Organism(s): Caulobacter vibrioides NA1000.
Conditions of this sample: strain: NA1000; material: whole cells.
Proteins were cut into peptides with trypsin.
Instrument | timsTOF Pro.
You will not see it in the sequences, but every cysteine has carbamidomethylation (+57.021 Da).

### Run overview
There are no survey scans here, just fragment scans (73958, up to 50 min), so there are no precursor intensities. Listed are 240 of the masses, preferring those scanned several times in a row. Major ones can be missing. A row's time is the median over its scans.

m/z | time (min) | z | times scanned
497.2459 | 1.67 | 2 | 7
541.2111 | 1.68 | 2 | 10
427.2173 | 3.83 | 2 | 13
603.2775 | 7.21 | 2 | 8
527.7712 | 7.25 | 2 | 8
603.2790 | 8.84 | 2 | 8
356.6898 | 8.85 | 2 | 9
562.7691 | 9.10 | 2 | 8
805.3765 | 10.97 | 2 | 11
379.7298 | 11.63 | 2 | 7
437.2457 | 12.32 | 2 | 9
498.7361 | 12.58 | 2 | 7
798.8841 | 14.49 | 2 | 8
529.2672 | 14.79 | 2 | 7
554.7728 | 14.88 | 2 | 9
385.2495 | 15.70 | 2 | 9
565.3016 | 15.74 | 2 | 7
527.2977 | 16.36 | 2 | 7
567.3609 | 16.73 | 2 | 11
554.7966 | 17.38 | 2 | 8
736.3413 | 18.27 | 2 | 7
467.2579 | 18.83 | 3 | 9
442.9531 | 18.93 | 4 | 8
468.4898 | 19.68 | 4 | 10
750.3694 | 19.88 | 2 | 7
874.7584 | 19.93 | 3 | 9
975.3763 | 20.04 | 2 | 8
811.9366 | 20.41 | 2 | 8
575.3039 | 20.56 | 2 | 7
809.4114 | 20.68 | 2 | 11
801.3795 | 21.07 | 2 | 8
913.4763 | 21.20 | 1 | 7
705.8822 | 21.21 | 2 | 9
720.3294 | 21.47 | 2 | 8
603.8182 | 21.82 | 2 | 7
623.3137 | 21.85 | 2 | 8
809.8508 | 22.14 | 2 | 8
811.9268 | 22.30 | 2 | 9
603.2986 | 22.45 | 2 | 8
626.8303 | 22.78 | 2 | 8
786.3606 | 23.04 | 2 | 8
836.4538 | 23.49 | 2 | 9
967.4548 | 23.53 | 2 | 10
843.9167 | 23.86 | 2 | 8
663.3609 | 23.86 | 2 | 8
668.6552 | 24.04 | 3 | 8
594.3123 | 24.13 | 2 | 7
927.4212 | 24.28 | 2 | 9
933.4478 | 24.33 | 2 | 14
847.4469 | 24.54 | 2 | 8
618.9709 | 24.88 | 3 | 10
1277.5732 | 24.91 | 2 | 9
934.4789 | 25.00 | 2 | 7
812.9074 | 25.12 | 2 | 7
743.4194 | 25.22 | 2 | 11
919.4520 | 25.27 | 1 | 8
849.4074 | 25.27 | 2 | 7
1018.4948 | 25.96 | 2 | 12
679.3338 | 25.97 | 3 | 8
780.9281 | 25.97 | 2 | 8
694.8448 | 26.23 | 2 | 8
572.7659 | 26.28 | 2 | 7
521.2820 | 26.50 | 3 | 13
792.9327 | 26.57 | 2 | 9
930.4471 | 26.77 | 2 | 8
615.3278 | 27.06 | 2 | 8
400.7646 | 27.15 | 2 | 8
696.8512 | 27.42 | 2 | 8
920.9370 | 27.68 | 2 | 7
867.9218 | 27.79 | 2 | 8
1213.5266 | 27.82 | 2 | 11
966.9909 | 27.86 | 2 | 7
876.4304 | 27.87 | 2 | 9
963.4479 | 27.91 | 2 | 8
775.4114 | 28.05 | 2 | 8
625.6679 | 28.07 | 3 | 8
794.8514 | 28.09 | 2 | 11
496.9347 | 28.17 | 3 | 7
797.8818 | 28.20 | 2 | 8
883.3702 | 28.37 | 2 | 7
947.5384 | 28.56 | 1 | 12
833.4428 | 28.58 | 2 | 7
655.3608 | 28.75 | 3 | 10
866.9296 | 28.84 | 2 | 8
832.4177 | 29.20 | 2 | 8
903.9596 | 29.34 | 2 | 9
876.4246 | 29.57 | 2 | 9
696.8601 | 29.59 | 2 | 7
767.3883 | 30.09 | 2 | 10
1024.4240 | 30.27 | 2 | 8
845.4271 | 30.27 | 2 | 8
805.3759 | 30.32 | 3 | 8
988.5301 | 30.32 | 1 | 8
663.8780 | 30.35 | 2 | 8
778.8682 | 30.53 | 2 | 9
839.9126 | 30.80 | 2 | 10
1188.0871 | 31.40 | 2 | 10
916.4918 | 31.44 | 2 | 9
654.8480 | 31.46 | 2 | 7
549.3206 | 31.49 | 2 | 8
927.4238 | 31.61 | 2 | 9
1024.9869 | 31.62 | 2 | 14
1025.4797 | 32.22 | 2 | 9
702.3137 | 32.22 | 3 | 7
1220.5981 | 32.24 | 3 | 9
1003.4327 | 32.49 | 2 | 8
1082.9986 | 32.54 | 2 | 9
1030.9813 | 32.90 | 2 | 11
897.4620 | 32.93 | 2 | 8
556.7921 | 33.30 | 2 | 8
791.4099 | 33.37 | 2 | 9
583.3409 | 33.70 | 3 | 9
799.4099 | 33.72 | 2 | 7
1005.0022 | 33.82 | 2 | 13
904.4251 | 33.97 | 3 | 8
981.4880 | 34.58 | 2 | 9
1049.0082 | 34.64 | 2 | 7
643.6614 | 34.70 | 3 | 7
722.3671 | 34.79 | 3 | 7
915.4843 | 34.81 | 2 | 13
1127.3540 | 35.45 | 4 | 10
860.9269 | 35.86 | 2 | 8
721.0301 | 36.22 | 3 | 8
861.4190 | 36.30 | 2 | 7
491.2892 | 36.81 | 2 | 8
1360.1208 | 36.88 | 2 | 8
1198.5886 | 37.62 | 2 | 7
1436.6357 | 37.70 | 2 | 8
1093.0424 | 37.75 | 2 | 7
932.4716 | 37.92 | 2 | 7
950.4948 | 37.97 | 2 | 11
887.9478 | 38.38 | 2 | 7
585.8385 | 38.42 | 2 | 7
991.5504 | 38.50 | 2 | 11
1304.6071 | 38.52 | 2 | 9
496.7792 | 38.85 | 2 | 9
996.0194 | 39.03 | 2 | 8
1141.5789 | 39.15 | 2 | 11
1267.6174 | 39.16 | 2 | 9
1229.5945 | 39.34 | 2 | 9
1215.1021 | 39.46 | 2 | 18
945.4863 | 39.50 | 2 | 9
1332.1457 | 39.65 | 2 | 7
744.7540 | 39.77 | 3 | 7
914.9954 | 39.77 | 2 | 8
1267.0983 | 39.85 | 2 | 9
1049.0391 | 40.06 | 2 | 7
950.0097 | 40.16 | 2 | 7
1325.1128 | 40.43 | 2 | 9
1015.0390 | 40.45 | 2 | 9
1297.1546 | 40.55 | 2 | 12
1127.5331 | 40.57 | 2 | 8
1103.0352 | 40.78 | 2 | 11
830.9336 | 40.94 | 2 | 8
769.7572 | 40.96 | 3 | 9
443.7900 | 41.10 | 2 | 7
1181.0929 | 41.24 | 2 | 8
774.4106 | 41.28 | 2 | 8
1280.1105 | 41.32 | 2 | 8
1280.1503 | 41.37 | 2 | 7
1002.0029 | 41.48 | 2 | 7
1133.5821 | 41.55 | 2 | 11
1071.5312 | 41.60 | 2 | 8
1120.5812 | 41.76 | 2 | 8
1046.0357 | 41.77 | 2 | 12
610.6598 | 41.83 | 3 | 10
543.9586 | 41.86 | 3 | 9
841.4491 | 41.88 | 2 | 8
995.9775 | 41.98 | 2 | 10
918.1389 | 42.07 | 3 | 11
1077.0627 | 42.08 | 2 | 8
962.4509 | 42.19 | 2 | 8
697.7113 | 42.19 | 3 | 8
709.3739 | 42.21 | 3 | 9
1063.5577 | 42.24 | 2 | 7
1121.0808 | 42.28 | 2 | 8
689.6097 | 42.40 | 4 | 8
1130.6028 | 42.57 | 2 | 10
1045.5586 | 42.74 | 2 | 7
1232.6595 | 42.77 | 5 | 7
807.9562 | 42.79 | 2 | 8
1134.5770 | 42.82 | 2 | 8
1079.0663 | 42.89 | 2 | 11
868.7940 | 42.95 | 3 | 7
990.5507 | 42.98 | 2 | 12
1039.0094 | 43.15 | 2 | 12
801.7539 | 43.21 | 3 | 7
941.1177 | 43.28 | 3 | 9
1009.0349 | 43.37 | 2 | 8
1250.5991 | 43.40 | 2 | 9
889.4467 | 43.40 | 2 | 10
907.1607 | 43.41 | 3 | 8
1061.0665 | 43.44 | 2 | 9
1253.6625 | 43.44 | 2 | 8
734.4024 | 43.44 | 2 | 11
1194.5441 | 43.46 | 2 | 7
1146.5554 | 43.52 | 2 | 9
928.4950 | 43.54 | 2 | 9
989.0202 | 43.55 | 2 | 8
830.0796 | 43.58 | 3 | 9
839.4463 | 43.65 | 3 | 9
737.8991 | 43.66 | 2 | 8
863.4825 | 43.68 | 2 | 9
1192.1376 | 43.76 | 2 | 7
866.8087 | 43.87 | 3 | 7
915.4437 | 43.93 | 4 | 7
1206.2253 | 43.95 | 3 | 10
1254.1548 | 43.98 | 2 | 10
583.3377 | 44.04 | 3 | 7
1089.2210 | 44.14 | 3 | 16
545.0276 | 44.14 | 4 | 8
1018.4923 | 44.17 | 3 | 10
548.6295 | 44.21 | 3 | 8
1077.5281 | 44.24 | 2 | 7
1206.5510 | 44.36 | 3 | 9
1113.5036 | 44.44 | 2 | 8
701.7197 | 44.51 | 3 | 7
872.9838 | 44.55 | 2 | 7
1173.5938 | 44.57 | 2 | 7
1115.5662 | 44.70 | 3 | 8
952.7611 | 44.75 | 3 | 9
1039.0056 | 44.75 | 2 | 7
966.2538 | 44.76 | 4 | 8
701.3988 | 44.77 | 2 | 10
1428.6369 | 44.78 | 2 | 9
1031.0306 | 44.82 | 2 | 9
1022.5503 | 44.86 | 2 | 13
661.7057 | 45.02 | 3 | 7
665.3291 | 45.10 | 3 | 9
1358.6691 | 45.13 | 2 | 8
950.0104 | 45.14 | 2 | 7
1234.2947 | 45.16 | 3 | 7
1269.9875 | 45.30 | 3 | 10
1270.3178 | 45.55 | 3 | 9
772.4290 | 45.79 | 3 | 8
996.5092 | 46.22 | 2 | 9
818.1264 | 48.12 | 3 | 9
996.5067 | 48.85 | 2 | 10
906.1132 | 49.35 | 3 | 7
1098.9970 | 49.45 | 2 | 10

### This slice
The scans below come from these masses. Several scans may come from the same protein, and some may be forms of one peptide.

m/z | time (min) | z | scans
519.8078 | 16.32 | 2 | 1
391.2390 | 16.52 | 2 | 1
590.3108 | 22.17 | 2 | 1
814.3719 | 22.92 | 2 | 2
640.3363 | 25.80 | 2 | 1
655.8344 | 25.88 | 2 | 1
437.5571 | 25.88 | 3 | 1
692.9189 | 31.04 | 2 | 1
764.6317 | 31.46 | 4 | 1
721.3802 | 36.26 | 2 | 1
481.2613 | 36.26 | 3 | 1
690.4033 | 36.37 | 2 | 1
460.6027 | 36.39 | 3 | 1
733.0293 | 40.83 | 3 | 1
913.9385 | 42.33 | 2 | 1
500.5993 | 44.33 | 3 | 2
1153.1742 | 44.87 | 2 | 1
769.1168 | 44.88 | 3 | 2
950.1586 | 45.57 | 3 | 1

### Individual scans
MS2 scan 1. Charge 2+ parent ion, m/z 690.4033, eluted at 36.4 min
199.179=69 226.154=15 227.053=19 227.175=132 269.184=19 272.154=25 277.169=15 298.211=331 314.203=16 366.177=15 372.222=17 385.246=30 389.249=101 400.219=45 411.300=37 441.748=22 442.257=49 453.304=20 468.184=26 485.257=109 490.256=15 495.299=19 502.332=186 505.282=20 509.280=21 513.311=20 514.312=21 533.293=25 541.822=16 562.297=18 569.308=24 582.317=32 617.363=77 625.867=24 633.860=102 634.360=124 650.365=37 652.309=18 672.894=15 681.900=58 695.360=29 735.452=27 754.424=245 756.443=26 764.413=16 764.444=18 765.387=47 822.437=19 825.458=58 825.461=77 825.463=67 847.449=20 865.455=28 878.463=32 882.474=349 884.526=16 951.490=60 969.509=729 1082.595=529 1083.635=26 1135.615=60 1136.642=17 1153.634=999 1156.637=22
What each peak is: 199.179 -> a2; 227.175 -> b2; 298.211 -> b3; 366.177 -> HDL internal; 372.222 -> y3-NH3; 385.246 -> IALS internal; 389.249 -> y3; 411.300 -> b4; 441.748 -> y8^2+; 485.257 -> y9^2+; 502.332 -> y4; 533.293 -> y10-NH3^2+; 617.363 -> y5; 633.860 -> y12^2+; 634.360 -> y12^2+ M+1; 681.900 -> prec-NH3^2+; 754.424 -> y6; 825.458 -> y7; 865.455 -> y8-NH3; 878.463 -> b9; 882.474 -> y8; 951.490 -> y9-H2O; 969.509 -> y9; 1082.595 -> y10; 1135.615 -> y11-H2O; 1153.634 -> y11
Plausible peptides:
  LIALSGAHDLLTR, 0.99

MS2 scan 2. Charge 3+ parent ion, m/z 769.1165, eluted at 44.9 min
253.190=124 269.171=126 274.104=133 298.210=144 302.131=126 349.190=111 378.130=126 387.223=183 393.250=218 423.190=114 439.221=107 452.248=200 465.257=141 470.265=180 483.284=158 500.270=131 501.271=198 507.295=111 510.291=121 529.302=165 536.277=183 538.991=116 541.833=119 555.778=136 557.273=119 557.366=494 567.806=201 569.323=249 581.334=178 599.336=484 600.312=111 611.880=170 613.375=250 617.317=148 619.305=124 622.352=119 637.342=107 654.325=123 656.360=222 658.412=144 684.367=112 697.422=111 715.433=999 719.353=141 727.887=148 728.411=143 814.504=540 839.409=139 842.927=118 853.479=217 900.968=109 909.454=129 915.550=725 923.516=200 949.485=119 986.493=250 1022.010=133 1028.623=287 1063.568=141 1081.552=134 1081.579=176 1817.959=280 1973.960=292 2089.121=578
What each peak is: 298.210 -> LLA internal; 302.131 -> b3; 510.291 -> b5-H2O; 557.366 -> y5; 581.334 -> b6-H2O; 599.336 -> b6; 656.360 -> b7; 658.412 -> y6; 697.422 -> y7-H2O; 715.433 -> y7; 814.504 -> y8; 915.550 -> y9; 923.516 -> b10; 1028.623 -> y10; 1063.568 -> b12-H2O; 1081.579 -> b12
Plausible peptides:
  VSDLLAGPVAGTPVITVGTPITVK, 0.90

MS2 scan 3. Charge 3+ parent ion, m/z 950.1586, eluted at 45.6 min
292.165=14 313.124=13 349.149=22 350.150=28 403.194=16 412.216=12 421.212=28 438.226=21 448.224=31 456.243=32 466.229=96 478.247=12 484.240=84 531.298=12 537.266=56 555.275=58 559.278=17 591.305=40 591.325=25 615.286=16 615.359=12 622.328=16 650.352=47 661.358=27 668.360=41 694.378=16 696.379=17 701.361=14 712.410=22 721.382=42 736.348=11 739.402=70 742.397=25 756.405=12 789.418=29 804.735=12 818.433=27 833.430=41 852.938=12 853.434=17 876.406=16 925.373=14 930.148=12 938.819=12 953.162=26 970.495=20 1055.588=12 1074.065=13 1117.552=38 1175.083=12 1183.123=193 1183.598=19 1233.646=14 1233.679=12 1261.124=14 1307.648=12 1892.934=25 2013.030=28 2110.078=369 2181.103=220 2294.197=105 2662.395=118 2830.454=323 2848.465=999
What each peak is: 456.243 -> a5; 466.229 -> b5-H2O; 478.247 -> b10-H2O^2+; 484.240 -> b5; 537.266 -> b6-H2O; 555.275 -> b6; 559.278 -> y10^2+; 591.305 -> y6; 650.352 -> b7-H2O; 668.360 -> b7; 721.382 -> b8-H2O; 739.402 -> b8; 742.397 -> b16-H2O^2+; 818.433 -> b9-H2O; 833.430 -> y8; 970.495 -> y9; 1117.552 -> y10; 1183.123 -> y23^2+; 1307.648 -> b26-NH3^2+; 2013.030 -> y19; 2110.078 -> y20; 2181.103 -> y21; 2294.197 -> y22; 2662.395 -> y26; 2848.465 -> prec
Plausible peptides:
  EGPTVALAPHTAVGLSMVFHELATNSAK, 0.90

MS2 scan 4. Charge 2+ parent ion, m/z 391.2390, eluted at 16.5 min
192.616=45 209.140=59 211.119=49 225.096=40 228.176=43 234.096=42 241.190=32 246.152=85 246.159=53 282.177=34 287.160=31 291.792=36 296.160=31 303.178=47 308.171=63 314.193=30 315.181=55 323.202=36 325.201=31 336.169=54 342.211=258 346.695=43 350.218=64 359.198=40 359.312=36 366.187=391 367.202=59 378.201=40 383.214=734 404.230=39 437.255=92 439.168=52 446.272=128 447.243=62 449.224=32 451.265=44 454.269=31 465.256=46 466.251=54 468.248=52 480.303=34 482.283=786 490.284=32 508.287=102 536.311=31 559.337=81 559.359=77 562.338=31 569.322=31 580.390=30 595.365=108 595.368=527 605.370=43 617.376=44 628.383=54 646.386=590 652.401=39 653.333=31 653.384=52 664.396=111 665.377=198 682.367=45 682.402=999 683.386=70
What each peak is: 246.159 -> y2; 282.177 -> b3-H2O; 308.171 -> VHA internal; 350.218 -> LVH internal; 366.187 -> y3-NH3; 383.214 -> y3; 465.256 -> y4-NH3; 482.283 -> y4; 536.311 -> b5; 595.368 -> y5; 664.396 -> y6-H2O; 665.377 -> y6-NH3; 682.402 -> y6
Plausible peptides:
  VSLVHAR, 0.99

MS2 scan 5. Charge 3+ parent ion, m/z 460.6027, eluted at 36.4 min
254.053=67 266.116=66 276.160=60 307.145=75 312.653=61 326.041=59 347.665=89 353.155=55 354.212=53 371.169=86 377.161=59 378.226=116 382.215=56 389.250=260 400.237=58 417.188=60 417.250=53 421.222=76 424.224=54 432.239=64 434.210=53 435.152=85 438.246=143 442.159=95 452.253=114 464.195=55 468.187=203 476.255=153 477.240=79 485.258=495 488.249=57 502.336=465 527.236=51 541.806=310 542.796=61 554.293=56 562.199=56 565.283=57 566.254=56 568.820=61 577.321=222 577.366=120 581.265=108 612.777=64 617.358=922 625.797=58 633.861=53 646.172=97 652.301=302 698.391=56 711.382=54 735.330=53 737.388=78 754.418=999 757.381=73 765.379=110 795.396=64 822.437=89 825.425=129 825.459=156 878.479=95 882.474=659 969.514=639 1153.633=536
Same neutral mass as scan 1, at another charge and at about the same time. Recurring here: that scan's y5, y6, y7, y8, y9, y9^2+, y11 and y12^2+.
What each peak is: 353.155 -> SGAH internal; 389.250 -> y3; 476.255 -> y9-H2O^2+; 485.258 -> y9^2+; 502.336 -> y4; 541.806 -> y10^2+; 577.321 -> y11^2+; 617.358 -> y5; 633.861 -> y12^2+; 737.388 -> y6-NH3; 754.418 -> y6; 825.459 -> y7; 878.479 -> b9; 882.474 -> y8; 969.514 -> y9; 1153.633 -> y11
Plausible peptides:
  LIALSGAHDLLTR, 0.99

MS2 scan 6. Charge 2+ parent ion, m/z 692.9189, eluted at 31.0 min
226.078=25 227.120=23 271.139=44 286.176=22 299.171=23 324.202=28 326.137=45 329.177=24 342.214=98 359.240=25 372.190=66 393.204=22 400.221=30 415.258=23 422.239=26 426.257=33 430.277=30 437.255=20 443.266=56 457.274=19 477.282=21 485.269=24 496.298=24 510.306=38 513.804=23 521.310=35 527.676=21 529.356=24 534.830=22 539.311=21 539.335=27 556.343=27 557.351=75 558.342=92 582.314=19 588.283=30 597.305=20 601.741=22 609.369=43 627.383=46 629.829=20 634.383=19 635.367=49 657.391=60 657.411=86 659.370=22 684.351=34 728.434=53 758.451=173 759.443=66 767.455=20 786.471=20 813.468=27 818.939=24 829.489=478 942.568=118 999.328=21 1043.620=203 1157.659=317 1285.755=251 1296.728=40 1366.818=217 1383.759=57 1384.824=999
What each peak is: 286.176 -> TLA internal; 299.171 -> VQA internal; 324.202 -> b3-H2O; 342.214 -> b3; 359.240 -> y3; 400.221 -> NTLA internal; 430.277 -> y4; 443.266 -> b4; 457.274 -> KNTL internal; 513.804 -> b10^2+; 539.311 -> b5-NH3; 556.343 -> b5; 558.342 -> y5; 609.369 -> b6-H2O; 627.383 -> b6; 634.383 -> y12-H2O^2+; 657.411 -> y6; 728.434 -> b7; 758.451 -> y7; 829.489 -> y8; 942.568 -> y9; 1043.620 -> y10; 1157.659 -> y11; 1285.755 -> y12; 1384.824 -> prec
Plausible peptides:
  VKNTLATVQALAR, 0.99

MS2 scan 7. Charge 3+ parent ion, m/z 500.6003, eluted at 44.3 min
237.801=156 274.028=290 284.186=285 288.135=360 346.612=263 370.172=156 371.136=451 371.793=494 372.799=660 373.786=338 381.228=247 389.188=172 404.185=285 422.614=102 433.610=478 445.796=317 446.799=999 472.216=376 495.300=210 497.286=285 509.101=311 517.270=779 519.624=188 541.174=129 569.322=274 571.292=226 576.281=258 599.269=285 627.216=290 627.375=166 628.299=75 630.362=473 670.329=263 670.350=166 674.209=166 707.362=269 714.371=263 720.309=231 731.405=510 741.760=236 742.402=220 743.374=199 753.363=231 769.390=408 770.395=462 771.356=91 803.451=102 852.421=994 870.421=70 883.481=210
What each peak is: 404.185 -> y3; 517.270 -> y4; 630.362 -> y5; 714.371 -> y6-NH3; 731.405 -> y6; 769.390 -> b7; 852.421 -> b8-H2O; 870.421 -> b8
Plausible peptides:
  VPDTWVATLLDNR, 0.90

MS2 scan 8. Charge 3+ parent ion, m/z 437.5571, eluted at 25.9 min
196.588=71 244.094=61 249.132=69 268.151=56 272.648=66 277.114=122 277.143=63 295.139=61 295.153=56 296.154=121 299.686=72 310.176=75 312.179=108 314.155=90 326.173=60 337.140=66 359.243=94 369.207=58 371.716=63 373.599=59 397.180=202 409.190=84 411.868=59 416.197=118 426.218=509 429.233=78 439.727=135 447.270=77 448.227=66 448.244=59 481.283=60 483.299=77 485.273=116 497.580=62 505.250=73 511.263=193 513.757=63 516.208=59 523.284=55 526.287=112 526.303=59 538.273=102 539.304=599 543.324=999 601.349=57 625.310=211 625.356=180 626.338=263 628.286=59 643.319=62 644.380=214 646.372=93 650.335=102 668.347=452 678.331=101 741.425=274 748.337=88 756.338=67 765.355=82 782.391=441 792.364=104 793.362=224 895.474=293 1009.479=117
What each peak is: 244.094 -> NE internal; 295.153 -> y2-NH3; 312.179 -> y2; 409.190 -> y3-NH3; 416.197 -> b4; 426.218 -> y3; 439.727 -> y7-NH3^2+; 448.244 -> y7^2+; 505.250 -> y8-NH3^2+; 511.263 -> b5-H2O; 513.757 -> y8^2+; 539.304 -> y4; 625.310 -> b6-H2O; 643.319 -> b6; 650.335 -> y5-H2O; 668.347 -> y5; 765.355 -> y6-NH3; 782.391 -> y6; 895.474 -> y7; 1009.479 -> y8-NH3
Plausible peptides:
  QGVMINELNHR, 0.99

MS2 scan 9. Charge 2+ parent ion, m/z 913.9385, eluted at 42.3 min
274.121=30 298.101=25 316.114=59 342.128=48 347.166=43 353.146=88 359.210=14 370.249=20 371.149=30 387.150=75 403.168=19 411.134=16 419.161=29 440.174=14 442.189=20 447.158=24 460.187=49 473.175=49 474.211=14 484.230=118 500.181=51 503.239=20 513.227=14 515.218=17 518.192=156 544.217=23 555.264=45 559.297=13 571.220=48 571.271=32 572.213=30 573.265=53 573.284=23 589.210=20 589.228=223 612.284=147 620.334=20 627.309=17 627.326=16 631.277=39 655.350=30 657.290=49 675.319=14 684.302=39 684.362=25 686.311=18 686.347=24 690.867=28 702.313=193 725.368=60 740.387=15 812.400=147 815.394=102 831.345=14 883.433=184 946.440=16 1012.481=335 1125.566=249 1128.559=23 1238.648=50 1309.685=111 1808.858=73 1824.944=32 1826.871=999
What each peak is: 274.121 -> MAA internal; 298.101 -> b3-H2O; 316.114 -> b3; 347.166 -> y3; 419.161 -> a4; 447.158 -> b4; 484.230 -> y4; 500.181 -> b5-H2O; 518.192 -> b5; 555.264 -> y5; 571.220 -> b6-H2O; 589.228 -> b6; 612.284 -> y6; 655.350 -> y13^2+; 684.302 -> b7-H2O; 690.867 -> y14^2+; 702.313 -> b7; 725.368 -> y7; 812.400 -> y8; 815.394 -> b8; 883.433 -> y9; 1012.481 -> y10; 1125.566 -> y11; 1238.648 -> y12; 1309.685 -> y13; 1826.871 -> prec
Plausible peptides:
  EADMAALIEASLGAHGDR, 0.99

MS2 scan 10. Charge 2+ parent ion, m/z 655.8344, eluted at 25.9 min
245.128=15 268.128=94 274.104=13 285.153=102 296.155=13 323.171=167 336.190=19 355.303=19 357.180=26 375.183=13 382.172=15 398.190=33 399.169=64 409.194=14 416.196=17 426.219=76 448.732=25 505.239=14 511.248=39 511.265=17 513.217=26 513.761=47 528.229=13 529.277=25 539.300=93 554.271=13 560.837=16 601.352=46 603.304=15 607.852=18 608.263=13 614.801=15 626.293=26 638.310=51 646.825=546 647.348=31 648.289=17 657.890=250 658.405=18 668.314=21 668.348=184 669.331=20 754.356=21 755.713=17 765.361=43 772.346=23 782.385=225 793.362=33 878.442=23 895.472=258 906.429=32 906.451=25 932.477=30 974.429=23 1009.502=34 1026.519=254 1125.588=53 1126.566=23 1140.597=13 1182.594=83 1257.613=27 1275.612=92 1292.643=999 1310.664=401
The same neutral mass as scan 8, in a different charge state and at about the same time. Recurring here: that scan's b4, y3, y4, y5, y6, y7 and y8^2+.
What each peak is: 268.128 -> b3-NH3; 285.153 -> b3; 398.190 -> b4-H2O; 399.169 -> b4-NH3; 409.194 -> y3-NH3; 416.196 -> b4; 426.219 -> y3; 505.239 -> y8-NH3^2+; 511.265 -> b5-H2O; 513.761 -> y8^2+; 529.277 -> b5; 539.300 -> y4; 626.293 -> b6-NH3; 646.825 -> prec-H2O^2+; 668.348 -> y5; 754.356 -> b7-H2O; 765.361 -> y6-NH3; 782.385 -> y6; 878.442 -> y7-NH3; 895.472 -> y7; 1009.502 -> y8-NH3; 1026.519 -> y8; 1125.588 -> y9; 1182.594 -> y10; 1310.664 -> prec
Plausible peptides:
  QGVMINELNHR, 0.99

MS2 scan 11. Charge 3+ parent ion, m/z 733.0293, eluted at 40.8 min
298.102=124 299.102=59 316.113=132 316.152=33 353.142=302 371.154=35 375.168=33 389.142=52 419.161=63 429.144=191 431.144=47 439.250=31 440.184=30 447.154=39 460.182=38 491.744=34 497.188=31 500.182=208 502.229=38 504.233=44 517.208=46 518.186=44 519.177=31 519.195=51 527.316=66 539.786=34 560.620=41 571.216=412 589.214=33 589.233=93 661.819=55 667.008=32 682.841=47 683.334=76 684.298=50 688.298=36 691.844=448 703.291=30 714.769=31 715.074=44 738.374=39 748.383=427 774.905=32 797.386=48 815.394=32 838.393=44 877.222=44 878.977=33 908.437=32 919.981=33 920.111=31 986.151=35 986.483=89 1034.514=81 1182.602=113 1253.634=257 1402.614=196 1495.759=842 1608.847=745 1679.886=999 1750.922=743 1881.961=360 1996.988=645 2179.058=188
Compared with scan 9, the neutral mass is about 370.20 Da heavier. Shared peaks include that scan's b3, b4, b5, b6 and b8. Moved by the same mass: scan 9's y8 to 1182.602 (y11 here), y9 to 1253.634 (y12 here), y11 to 1495.759 (y14 here), y12 to 1608.847 (y15 here), y13 to 1679.886 (y16 here).
What each peak is: 298.102 -> b3-H2O; 316.113 -> b3; 419.161 -> a4; 429.144 -> b4-H2O; 447.154 -> b4; 491.744 -> y9^2+; 500.182 -> b5-H2O; 518.186 -> b5; 571.216 -> b6-H2O; 589.233 -> b6; 682.841 -> y13-H2O^2+; 683.334 -> y13-NH3^2+; 684.298 -> b7-H2O; 691.844 -> y13^2+; 748.383 -> y14^2+; 797.386 -> b8-H2O; 815.394 -> b8; 908.437 -> y8-NH3; 1034.514 -> y20^2+; 1182.602 -> y11; 1253.634 -> y12; 1495.759 -> y14; 1608.847 -> y15; 1679.886 -> y16; 1750.922 -> y17; 1881.961 -> y18; 1996.988 -> y19
Plausible peptides:
  EADMAALIEASLGAHGDRVDR, 0.99

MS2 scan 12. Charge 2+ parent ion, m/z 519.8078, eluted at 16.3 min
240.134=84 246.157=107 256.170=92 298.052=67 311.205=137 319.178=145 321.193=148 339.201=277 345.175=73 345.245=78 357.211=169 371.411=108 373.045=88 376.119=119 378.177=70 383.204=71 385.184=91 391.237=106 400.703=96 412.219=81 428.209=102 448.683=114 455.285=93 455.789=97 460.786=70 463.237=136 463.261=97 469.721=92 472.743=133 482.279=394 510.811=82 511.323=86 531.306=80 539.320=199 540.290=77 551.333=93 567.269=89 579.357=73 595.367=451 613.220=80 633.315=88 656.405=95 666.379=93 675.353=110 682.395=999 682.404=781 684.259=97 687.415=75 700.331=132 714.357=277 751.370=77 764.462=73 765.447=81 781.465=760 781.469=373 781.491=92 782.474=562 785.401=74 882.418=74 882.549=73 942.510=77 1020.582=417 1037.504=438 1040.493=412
Relative to scan 4, the neutral mass is about 257.14 Da heavier. Recurring here: scan 4's y2, y4, y5 and y6.
What each peak is: 240.134 -> b2-H2O; 246.157 -> y2; 339.201 -> b3-H2O; 357.211 -> b3; 391.237 -> y7^2+; 455.285 -> y8^2+; 455.789 -> y8^2+ M+1; 482.279 -> y4; 539.320 -> b5-H2O; 595.367 -> y5; 656.405 -> b6; 682.404 -> y6; 781.469 -> y7
Plausible peptides:
  EKVSLVHAR, 0.99

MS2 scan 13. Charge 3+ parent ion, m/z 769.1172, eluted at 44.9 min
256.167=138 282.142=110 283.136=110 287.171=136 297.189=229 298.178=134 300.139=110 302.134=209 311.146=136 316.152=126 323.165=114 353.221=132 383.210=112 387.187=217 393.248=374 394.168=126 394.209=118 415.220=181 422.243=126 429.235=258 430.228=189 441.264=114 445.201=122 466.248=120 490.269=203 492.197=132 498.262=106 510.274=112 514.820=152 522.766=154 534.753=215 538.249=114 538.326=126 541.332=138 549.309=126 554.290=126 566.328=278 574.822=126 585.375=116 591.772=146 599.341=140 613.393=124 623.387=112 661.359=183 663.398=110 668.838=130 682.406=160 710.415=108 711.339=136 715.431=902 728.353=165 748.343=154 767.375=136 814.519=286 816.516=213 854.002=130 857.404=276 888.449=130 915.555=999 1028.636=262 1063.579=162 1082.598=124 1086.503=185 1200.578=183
The same precursor as scan 2 and at about the same time. The peaks in common include that scan's b3, b6, y7, y8, y9 and y10.
What each peak is: 298.178 -> TPV internal; 302.134 -> b3; 316.152 -> SDL internal; 415.220 -> b4; 429.235 -> SDLL internal; 514.820 -> y10^2+; 599.341 -> b6; 663.398 -> y13^2+; 715.431 -> y7; 814.519 -> y8; 854.002 -> y18^2+; 915.555 -> y9; 1028.636 -> y10; 1063.579 -> b12-H2O
Plausible peptides:
  VSDLLAGPVAGTPVITVGTPITVK, 0.90

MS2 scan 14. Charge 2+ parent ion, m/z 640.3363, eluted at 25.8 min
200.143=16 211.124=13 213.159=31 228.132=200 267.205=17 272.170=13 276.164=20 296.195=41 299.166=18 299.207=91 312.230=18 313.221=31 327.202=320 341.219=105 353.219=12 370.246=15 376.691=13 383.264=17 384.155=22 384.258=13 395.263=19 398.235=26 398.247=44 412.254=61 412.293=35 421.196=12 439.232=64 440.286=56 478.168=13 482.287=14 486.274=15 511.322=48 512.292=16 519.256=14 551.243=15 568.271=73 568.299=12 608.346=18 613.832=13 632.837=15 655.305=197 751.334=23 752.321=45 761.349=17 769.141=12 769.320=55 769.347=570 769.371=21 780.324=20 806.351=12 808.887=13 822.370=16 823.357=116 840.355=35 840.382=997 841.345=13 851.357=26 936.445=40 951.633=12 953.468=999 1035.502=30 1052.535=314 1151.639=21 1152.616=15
What each peak is: 213.159 -> VI internal; 228.132 -> b3; 276.164 -> y2; 299.207 -> a4; 327.202 -> b4; 383.264 -> AVVI internal; 412.293 -> a5; 439.232 -> y3; 440.286 -> b5; 511.322 -> b6; 551.243 -> y4-NH3; 568.271 -> y4; 655.305 -> y5; 751.334 -> y6-H2O; 752.321 -> y6-NH3; 769.347 -> y6; 822.370 -> y7-H2O; 823.357 -> y7-NH3; 840.382 -> y7; 936.445 -> y8-NH3; 953.468 -> y8; 1035.502 -> y9-NH3; 1052.535 -> y9
Plausible peptides:
  GAVVIANSEYTR, 0.99

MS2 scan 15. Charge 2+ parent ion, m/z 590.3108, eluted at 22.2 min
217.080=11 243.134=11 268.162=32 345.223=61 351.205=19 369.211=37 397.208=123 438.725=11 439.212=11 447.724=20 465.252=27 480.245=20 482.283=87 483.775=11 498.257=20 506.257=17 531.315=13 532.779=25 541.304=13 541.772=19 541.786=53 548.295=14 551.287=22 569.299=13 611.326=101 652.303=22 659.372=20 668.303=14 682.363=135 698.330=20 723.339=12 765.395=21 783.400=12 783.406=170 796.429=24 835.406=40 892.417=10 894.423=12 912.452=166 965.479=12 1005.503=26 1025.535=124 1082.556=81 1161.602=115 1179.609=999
What each peak is: 243.134 -> LE internal; 268.162 -> b3; 345.223 -> y3; 369.211 -> a4; 397.208 -> b4; 447.724 -> y8-H2O^2+; 465.252 -> y4-NH3; 480.245 -> b5-H2O; 482.283 -> y4; 498.257 -> b5; 532.779 -> y10-H2O^2+; 541.786 -> y10^2+; 551.287 -> b6-H2O; 569.299 -> b6; 611.326 -> y5; 682.363 -> y6; 698.330 -> b7; 765.395 -> y7-H2O; 783.406 -> y7; 835.406 -> b8; 892.417 -> b9; 912.452 -> y8; 1005.503 -> b10; 1025.535 -> y9; 1082.556 -> y10; 1179.609 -> prec
Plausible peptides:
  PGLETAEHGLR, 0.99

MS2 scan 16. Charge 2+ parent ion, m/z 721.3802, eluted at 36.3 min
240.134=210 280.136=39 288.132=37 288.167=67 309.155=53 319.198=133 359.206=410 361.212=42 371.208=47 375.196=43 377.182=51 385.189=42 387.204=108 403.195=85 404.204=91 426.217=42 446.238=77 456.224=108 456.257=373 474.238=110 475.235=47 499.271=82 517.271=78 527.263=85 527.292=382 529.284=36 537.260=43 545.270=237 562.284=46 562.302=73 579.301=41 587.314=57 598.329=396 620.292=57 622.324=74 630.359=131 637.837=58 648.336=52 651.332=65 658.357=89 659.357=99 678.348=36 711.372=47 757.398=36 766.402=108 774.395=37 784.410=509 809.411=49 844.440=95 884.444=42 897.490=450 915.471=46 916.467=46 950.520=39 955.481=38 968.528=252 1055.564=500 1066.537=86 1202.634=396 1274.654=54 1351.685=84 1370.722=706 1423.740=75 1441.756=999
What each peak is: 240.134 -> b3; 319.198 -> y3; 359.206 -> a4; 371.208 -> ALW internal; 377.182 -> AFSA internal; 387.204 -> b4; 403.195 -> PAFS internal; 446.238 -> a5; 456.224 -> b5-H2O; 456.257 -> y4; 474.238 -> b5; 527.263 -> b6-H2O; 527.292 -> y5; 545.270 -> b6; 562.284 -> b11^2+; 598.329 -> y6; 630.359 -> a7; 648.336 -> b13^2+; 658.357 -> b7; 766.402 -> y7-H2O; 784.410 -> y7; 844.440 -> b8; 897.490 -> y8; 915.471 -> b9; 916.467 -> b9 M+1; 950.520 -> y9-H2O; 968.528 -> y9; 1055.564 -> y10; 1202.634 -> y11; 1370.722 -> y13; 1441.756 -> prec
Plausible peptides:
  APAFSALWAAHATK, 0.99

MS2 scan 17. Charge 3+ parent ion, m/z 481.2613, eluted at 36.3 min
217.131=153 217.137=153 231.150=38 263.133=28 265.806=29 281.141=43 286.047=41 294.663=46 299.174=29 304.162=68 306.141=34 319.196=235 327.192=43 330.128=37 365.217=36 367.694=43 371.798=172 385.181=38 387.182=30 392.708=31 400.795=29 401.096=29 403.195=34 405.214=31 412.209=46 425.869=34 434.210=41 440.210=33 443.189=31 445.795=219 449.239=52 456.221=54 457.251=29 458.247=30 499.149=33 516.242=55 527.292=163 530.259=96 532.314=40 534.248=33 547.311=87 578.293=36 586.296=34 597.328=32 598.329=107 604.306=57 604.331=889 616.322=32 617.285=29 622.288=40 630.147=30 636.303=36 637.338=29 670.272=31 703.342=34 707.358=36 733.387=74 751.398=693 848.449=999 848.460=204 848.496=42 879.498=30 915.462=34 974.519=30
The same neutral mass as scan 16, at another charge and at about the same time. Shared peaks include that scan's b9, y3, y5 and y6.
What each peak is: 319.196 -> y3; 392.708 -> y7^2+; 456.221 -> b5-H2O; 527.292 -> y5; 598.329 -> y6; 637.338 -> y12^2+; 915.462 -> b9
Plausible peptides:
  APAFSALWAAHATK, 0.90

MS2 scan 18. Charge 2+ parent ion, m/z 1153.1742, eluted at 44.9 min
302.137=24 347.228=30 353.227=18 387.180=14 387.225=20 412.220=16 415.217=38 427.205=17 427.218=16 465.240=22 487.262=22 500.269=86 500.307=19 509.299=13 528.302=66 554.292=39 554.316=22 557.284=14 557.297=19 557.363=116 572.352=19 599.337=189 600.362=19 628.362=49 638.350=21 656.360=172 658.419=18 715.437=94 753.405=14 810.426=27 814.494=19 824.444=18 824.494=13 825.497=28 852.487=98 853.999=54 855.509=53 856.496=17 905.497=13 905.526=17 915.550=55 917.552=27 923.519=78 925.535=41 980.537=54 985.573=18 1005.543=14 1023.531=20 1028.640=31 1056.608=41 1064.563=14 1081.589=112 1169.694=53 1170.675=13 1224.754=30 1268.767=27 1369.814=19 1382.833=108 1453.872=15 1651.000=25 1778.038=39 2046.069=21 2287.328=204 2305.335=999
Same neutral mass as scan 13, in a different charge state and at about the same time. Recurring here: scan 13's b3, b4, b6, y7, y9, y10 and y18^2+.
What each peak is: 302.137 -> b3; 347.228 -> y3; 387.225 -> a4; 415.217 -> b4; 500.307 -> a5; 528.302 -> b5; 557.363 -> y5; 599.337 -> b6; 628.362 -> a7; 638.350 -> b7-H2O; 656.360 -> b7; 658.419 -> y6; 715.437 -> y7; 753.405 -> b8; 814.494 -> y8; 825.497 -> y17^2+; 852.487 -> b9; 853.999 -> y18^2+; 905.497 -> b10-H2O; 915.550 -> y9; 923.519 -> b10; 980.537 -> b11; 1028.640 -> y10; 1081.589 -> b12; 1224.754 -> y12; 1382.833 -> y14; 1453.872 -> y15; 1778.038 -> y19; 2305.335 -> prec
Plausible peptides:
  VSDLLAGPVAGTPVITVGTPITVK, 0.99

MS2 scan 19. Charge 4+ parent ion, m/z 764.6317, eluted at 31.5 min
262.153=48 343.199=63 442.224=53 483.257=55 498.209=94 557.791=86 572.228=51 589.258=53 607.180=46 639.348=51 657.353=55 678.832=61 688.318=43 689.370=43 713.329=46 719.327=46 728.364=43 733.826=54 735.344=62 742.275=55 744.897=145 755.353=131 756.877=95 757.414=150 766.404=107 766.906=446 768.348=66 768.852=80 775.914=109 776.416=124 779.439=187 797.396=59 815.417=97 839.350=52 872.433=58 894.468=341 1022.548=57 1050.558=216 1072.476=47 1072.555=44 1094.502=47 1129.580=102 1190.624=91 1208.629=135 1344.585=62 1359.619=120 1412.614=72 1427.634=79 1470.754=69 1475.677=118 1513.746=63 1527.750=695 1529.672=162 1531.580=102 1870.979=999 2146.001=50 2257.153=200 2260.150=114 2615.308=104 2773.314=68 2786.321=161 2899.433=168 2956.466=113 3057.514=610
What each peak is: 442.224 -> b5; 757.414 -> y7; 839.350 -> b9-NH3; 894.468 -> y8; 1870.979 -> y18; 2257.153 -> y22; 2786.321 -> y27; 2899.433 -> y28; 2956.466 -> y29
Plausible peptides:
  VGLGDDNQGDTIPGPTRPNGSIHPSPDTLK, 0.90

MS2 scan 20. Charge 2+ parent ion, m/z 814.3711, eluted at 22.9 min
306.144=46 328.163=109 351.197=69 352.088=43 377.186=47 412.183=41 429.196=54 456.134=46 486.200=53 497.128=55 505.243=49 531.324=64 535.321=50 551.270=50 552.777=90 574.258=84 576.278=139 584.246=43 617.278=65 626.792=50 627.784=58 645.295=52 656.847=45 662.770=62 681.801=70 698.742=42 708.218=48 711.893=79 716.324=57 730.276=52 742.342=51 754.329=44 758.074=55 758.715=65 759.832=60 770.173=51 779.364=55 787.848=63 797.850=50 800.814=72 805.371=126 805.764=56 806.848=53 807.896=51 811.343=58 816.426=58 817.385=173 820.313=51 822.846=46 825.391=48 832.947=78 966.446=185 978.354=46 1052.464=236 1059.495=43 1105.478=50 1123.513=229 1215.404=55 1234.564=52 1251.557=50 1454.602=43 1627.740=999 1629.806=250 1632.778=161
What each peak is: 306.144 -> b3; 328.163 -> GAQA internal; 377.186 -> b4; 505.243 -> b5; 576.278 -> b6; 617.278 -> y11-H2O^2+; 645.295 -> b7-H2O; 681.801 -> y13-NH3^2+; 716.324 -> b8-H2O; 779.364 -> y6; 805.371 -> prec-H2O^2+; 1052.464 -> y9; 1105.478 -> y10-H2O; 1123.513 -> y10; 1251.557 -> y11; 1627.740 -> prec
Plausible peptides:
  FTGAQASADM[Oxidation]TENLR, 0.90

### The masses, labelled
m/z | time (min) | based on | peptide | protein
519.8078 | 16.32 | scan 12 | EKVSLVHAR | Glycosyltransferase (A0A0H3C8N1)
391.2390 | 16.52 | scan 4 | VSLVHAR | Glycosyltransferase (A0A0H3C8N1)
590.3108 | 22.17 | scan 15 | PGLETAEHGLR | histidine kinase (A0A0H3CB64)
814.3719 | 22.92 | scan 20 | FTGAQASADM[Oxidation]TENLR | histidine kinase (A0A0H3CB64)
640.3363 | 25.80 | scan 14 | GAVVIANSEYTR | Glycosyltransferase (A0A0H3C8N1)
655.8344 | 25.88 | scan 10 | QGVMINELNHR | histidine kinase (A0A0H3CB64)
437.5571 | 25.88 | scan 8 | QGVMINELNHR | histidine kinase (A0A0H3CB64)
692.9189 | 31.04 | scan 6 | VKNTLATVQALAR | histidine kinase (A0A0H3CB64)
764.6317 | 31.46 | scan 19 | VGLGDDNQGDTIPGPTRPNGSIHPSPDTLK | Alpha-1,2-mannosidase (A0A0H3C5V0)
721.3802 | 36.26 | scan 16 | APAFSALWAAHATK | Glycosyltransferase (A0A0H3C8N1)
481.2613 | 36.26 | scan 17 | APAFSALWAAHATK | Glycosyltransferase (A0A0H3C8N1)
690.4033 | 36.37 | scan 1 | LIALSGAHDLLTR | histidine kinase (A0A0H3CB64)
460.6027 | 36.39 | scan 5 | LIALSGAHDLLTR | histidine kinase (A0A0H3CB64)
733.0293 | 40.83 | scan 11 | EADMAALIEASLGAHGDRVDR | histidine kinase (A0A0H3CB64)
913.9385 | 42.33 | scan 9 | EADMAALIEASLGAHGDR | histidine kinase (A0A0H3CB64)
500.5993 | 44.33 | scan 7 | VPDTWVATLLDNR | histidine kinase (A0A0H3CB64)
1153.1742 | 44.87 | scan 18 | VSDLLAGPVAGTPVITVGTPITVK | histidine kinase (A0A0H3CB64)
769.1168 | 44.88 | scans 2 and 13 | VSDLLAGPVAGTPVITVGTPITVK | histidine kinase (A0A0H3CB64)
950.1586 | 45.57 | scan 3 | EGPTVALAPHTAVGLSMVFHELATNSAK | histidine kinase (A0A0H3CB64)

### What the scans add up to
- Scans 1, 2, 3, 5, 6, 7, 8, 9, 10, 11, 13, 15, 18 and 20: 10 peptides of histidine kinase (CCNA_03003, A0A0H3CB64). These scans cover residues 2-12, 151-174, 198-210, 223-237, 362-385, 403-415 and 420-468 of its 556 residues.
- Scans 4, 12, 14, 16 and 17: 4 peptides of Glycosyltransferase (CCNA_01104, A0A0H3C8N1). These scans cover residues 87-95, 98-111 and 139-150 of its 390 residues.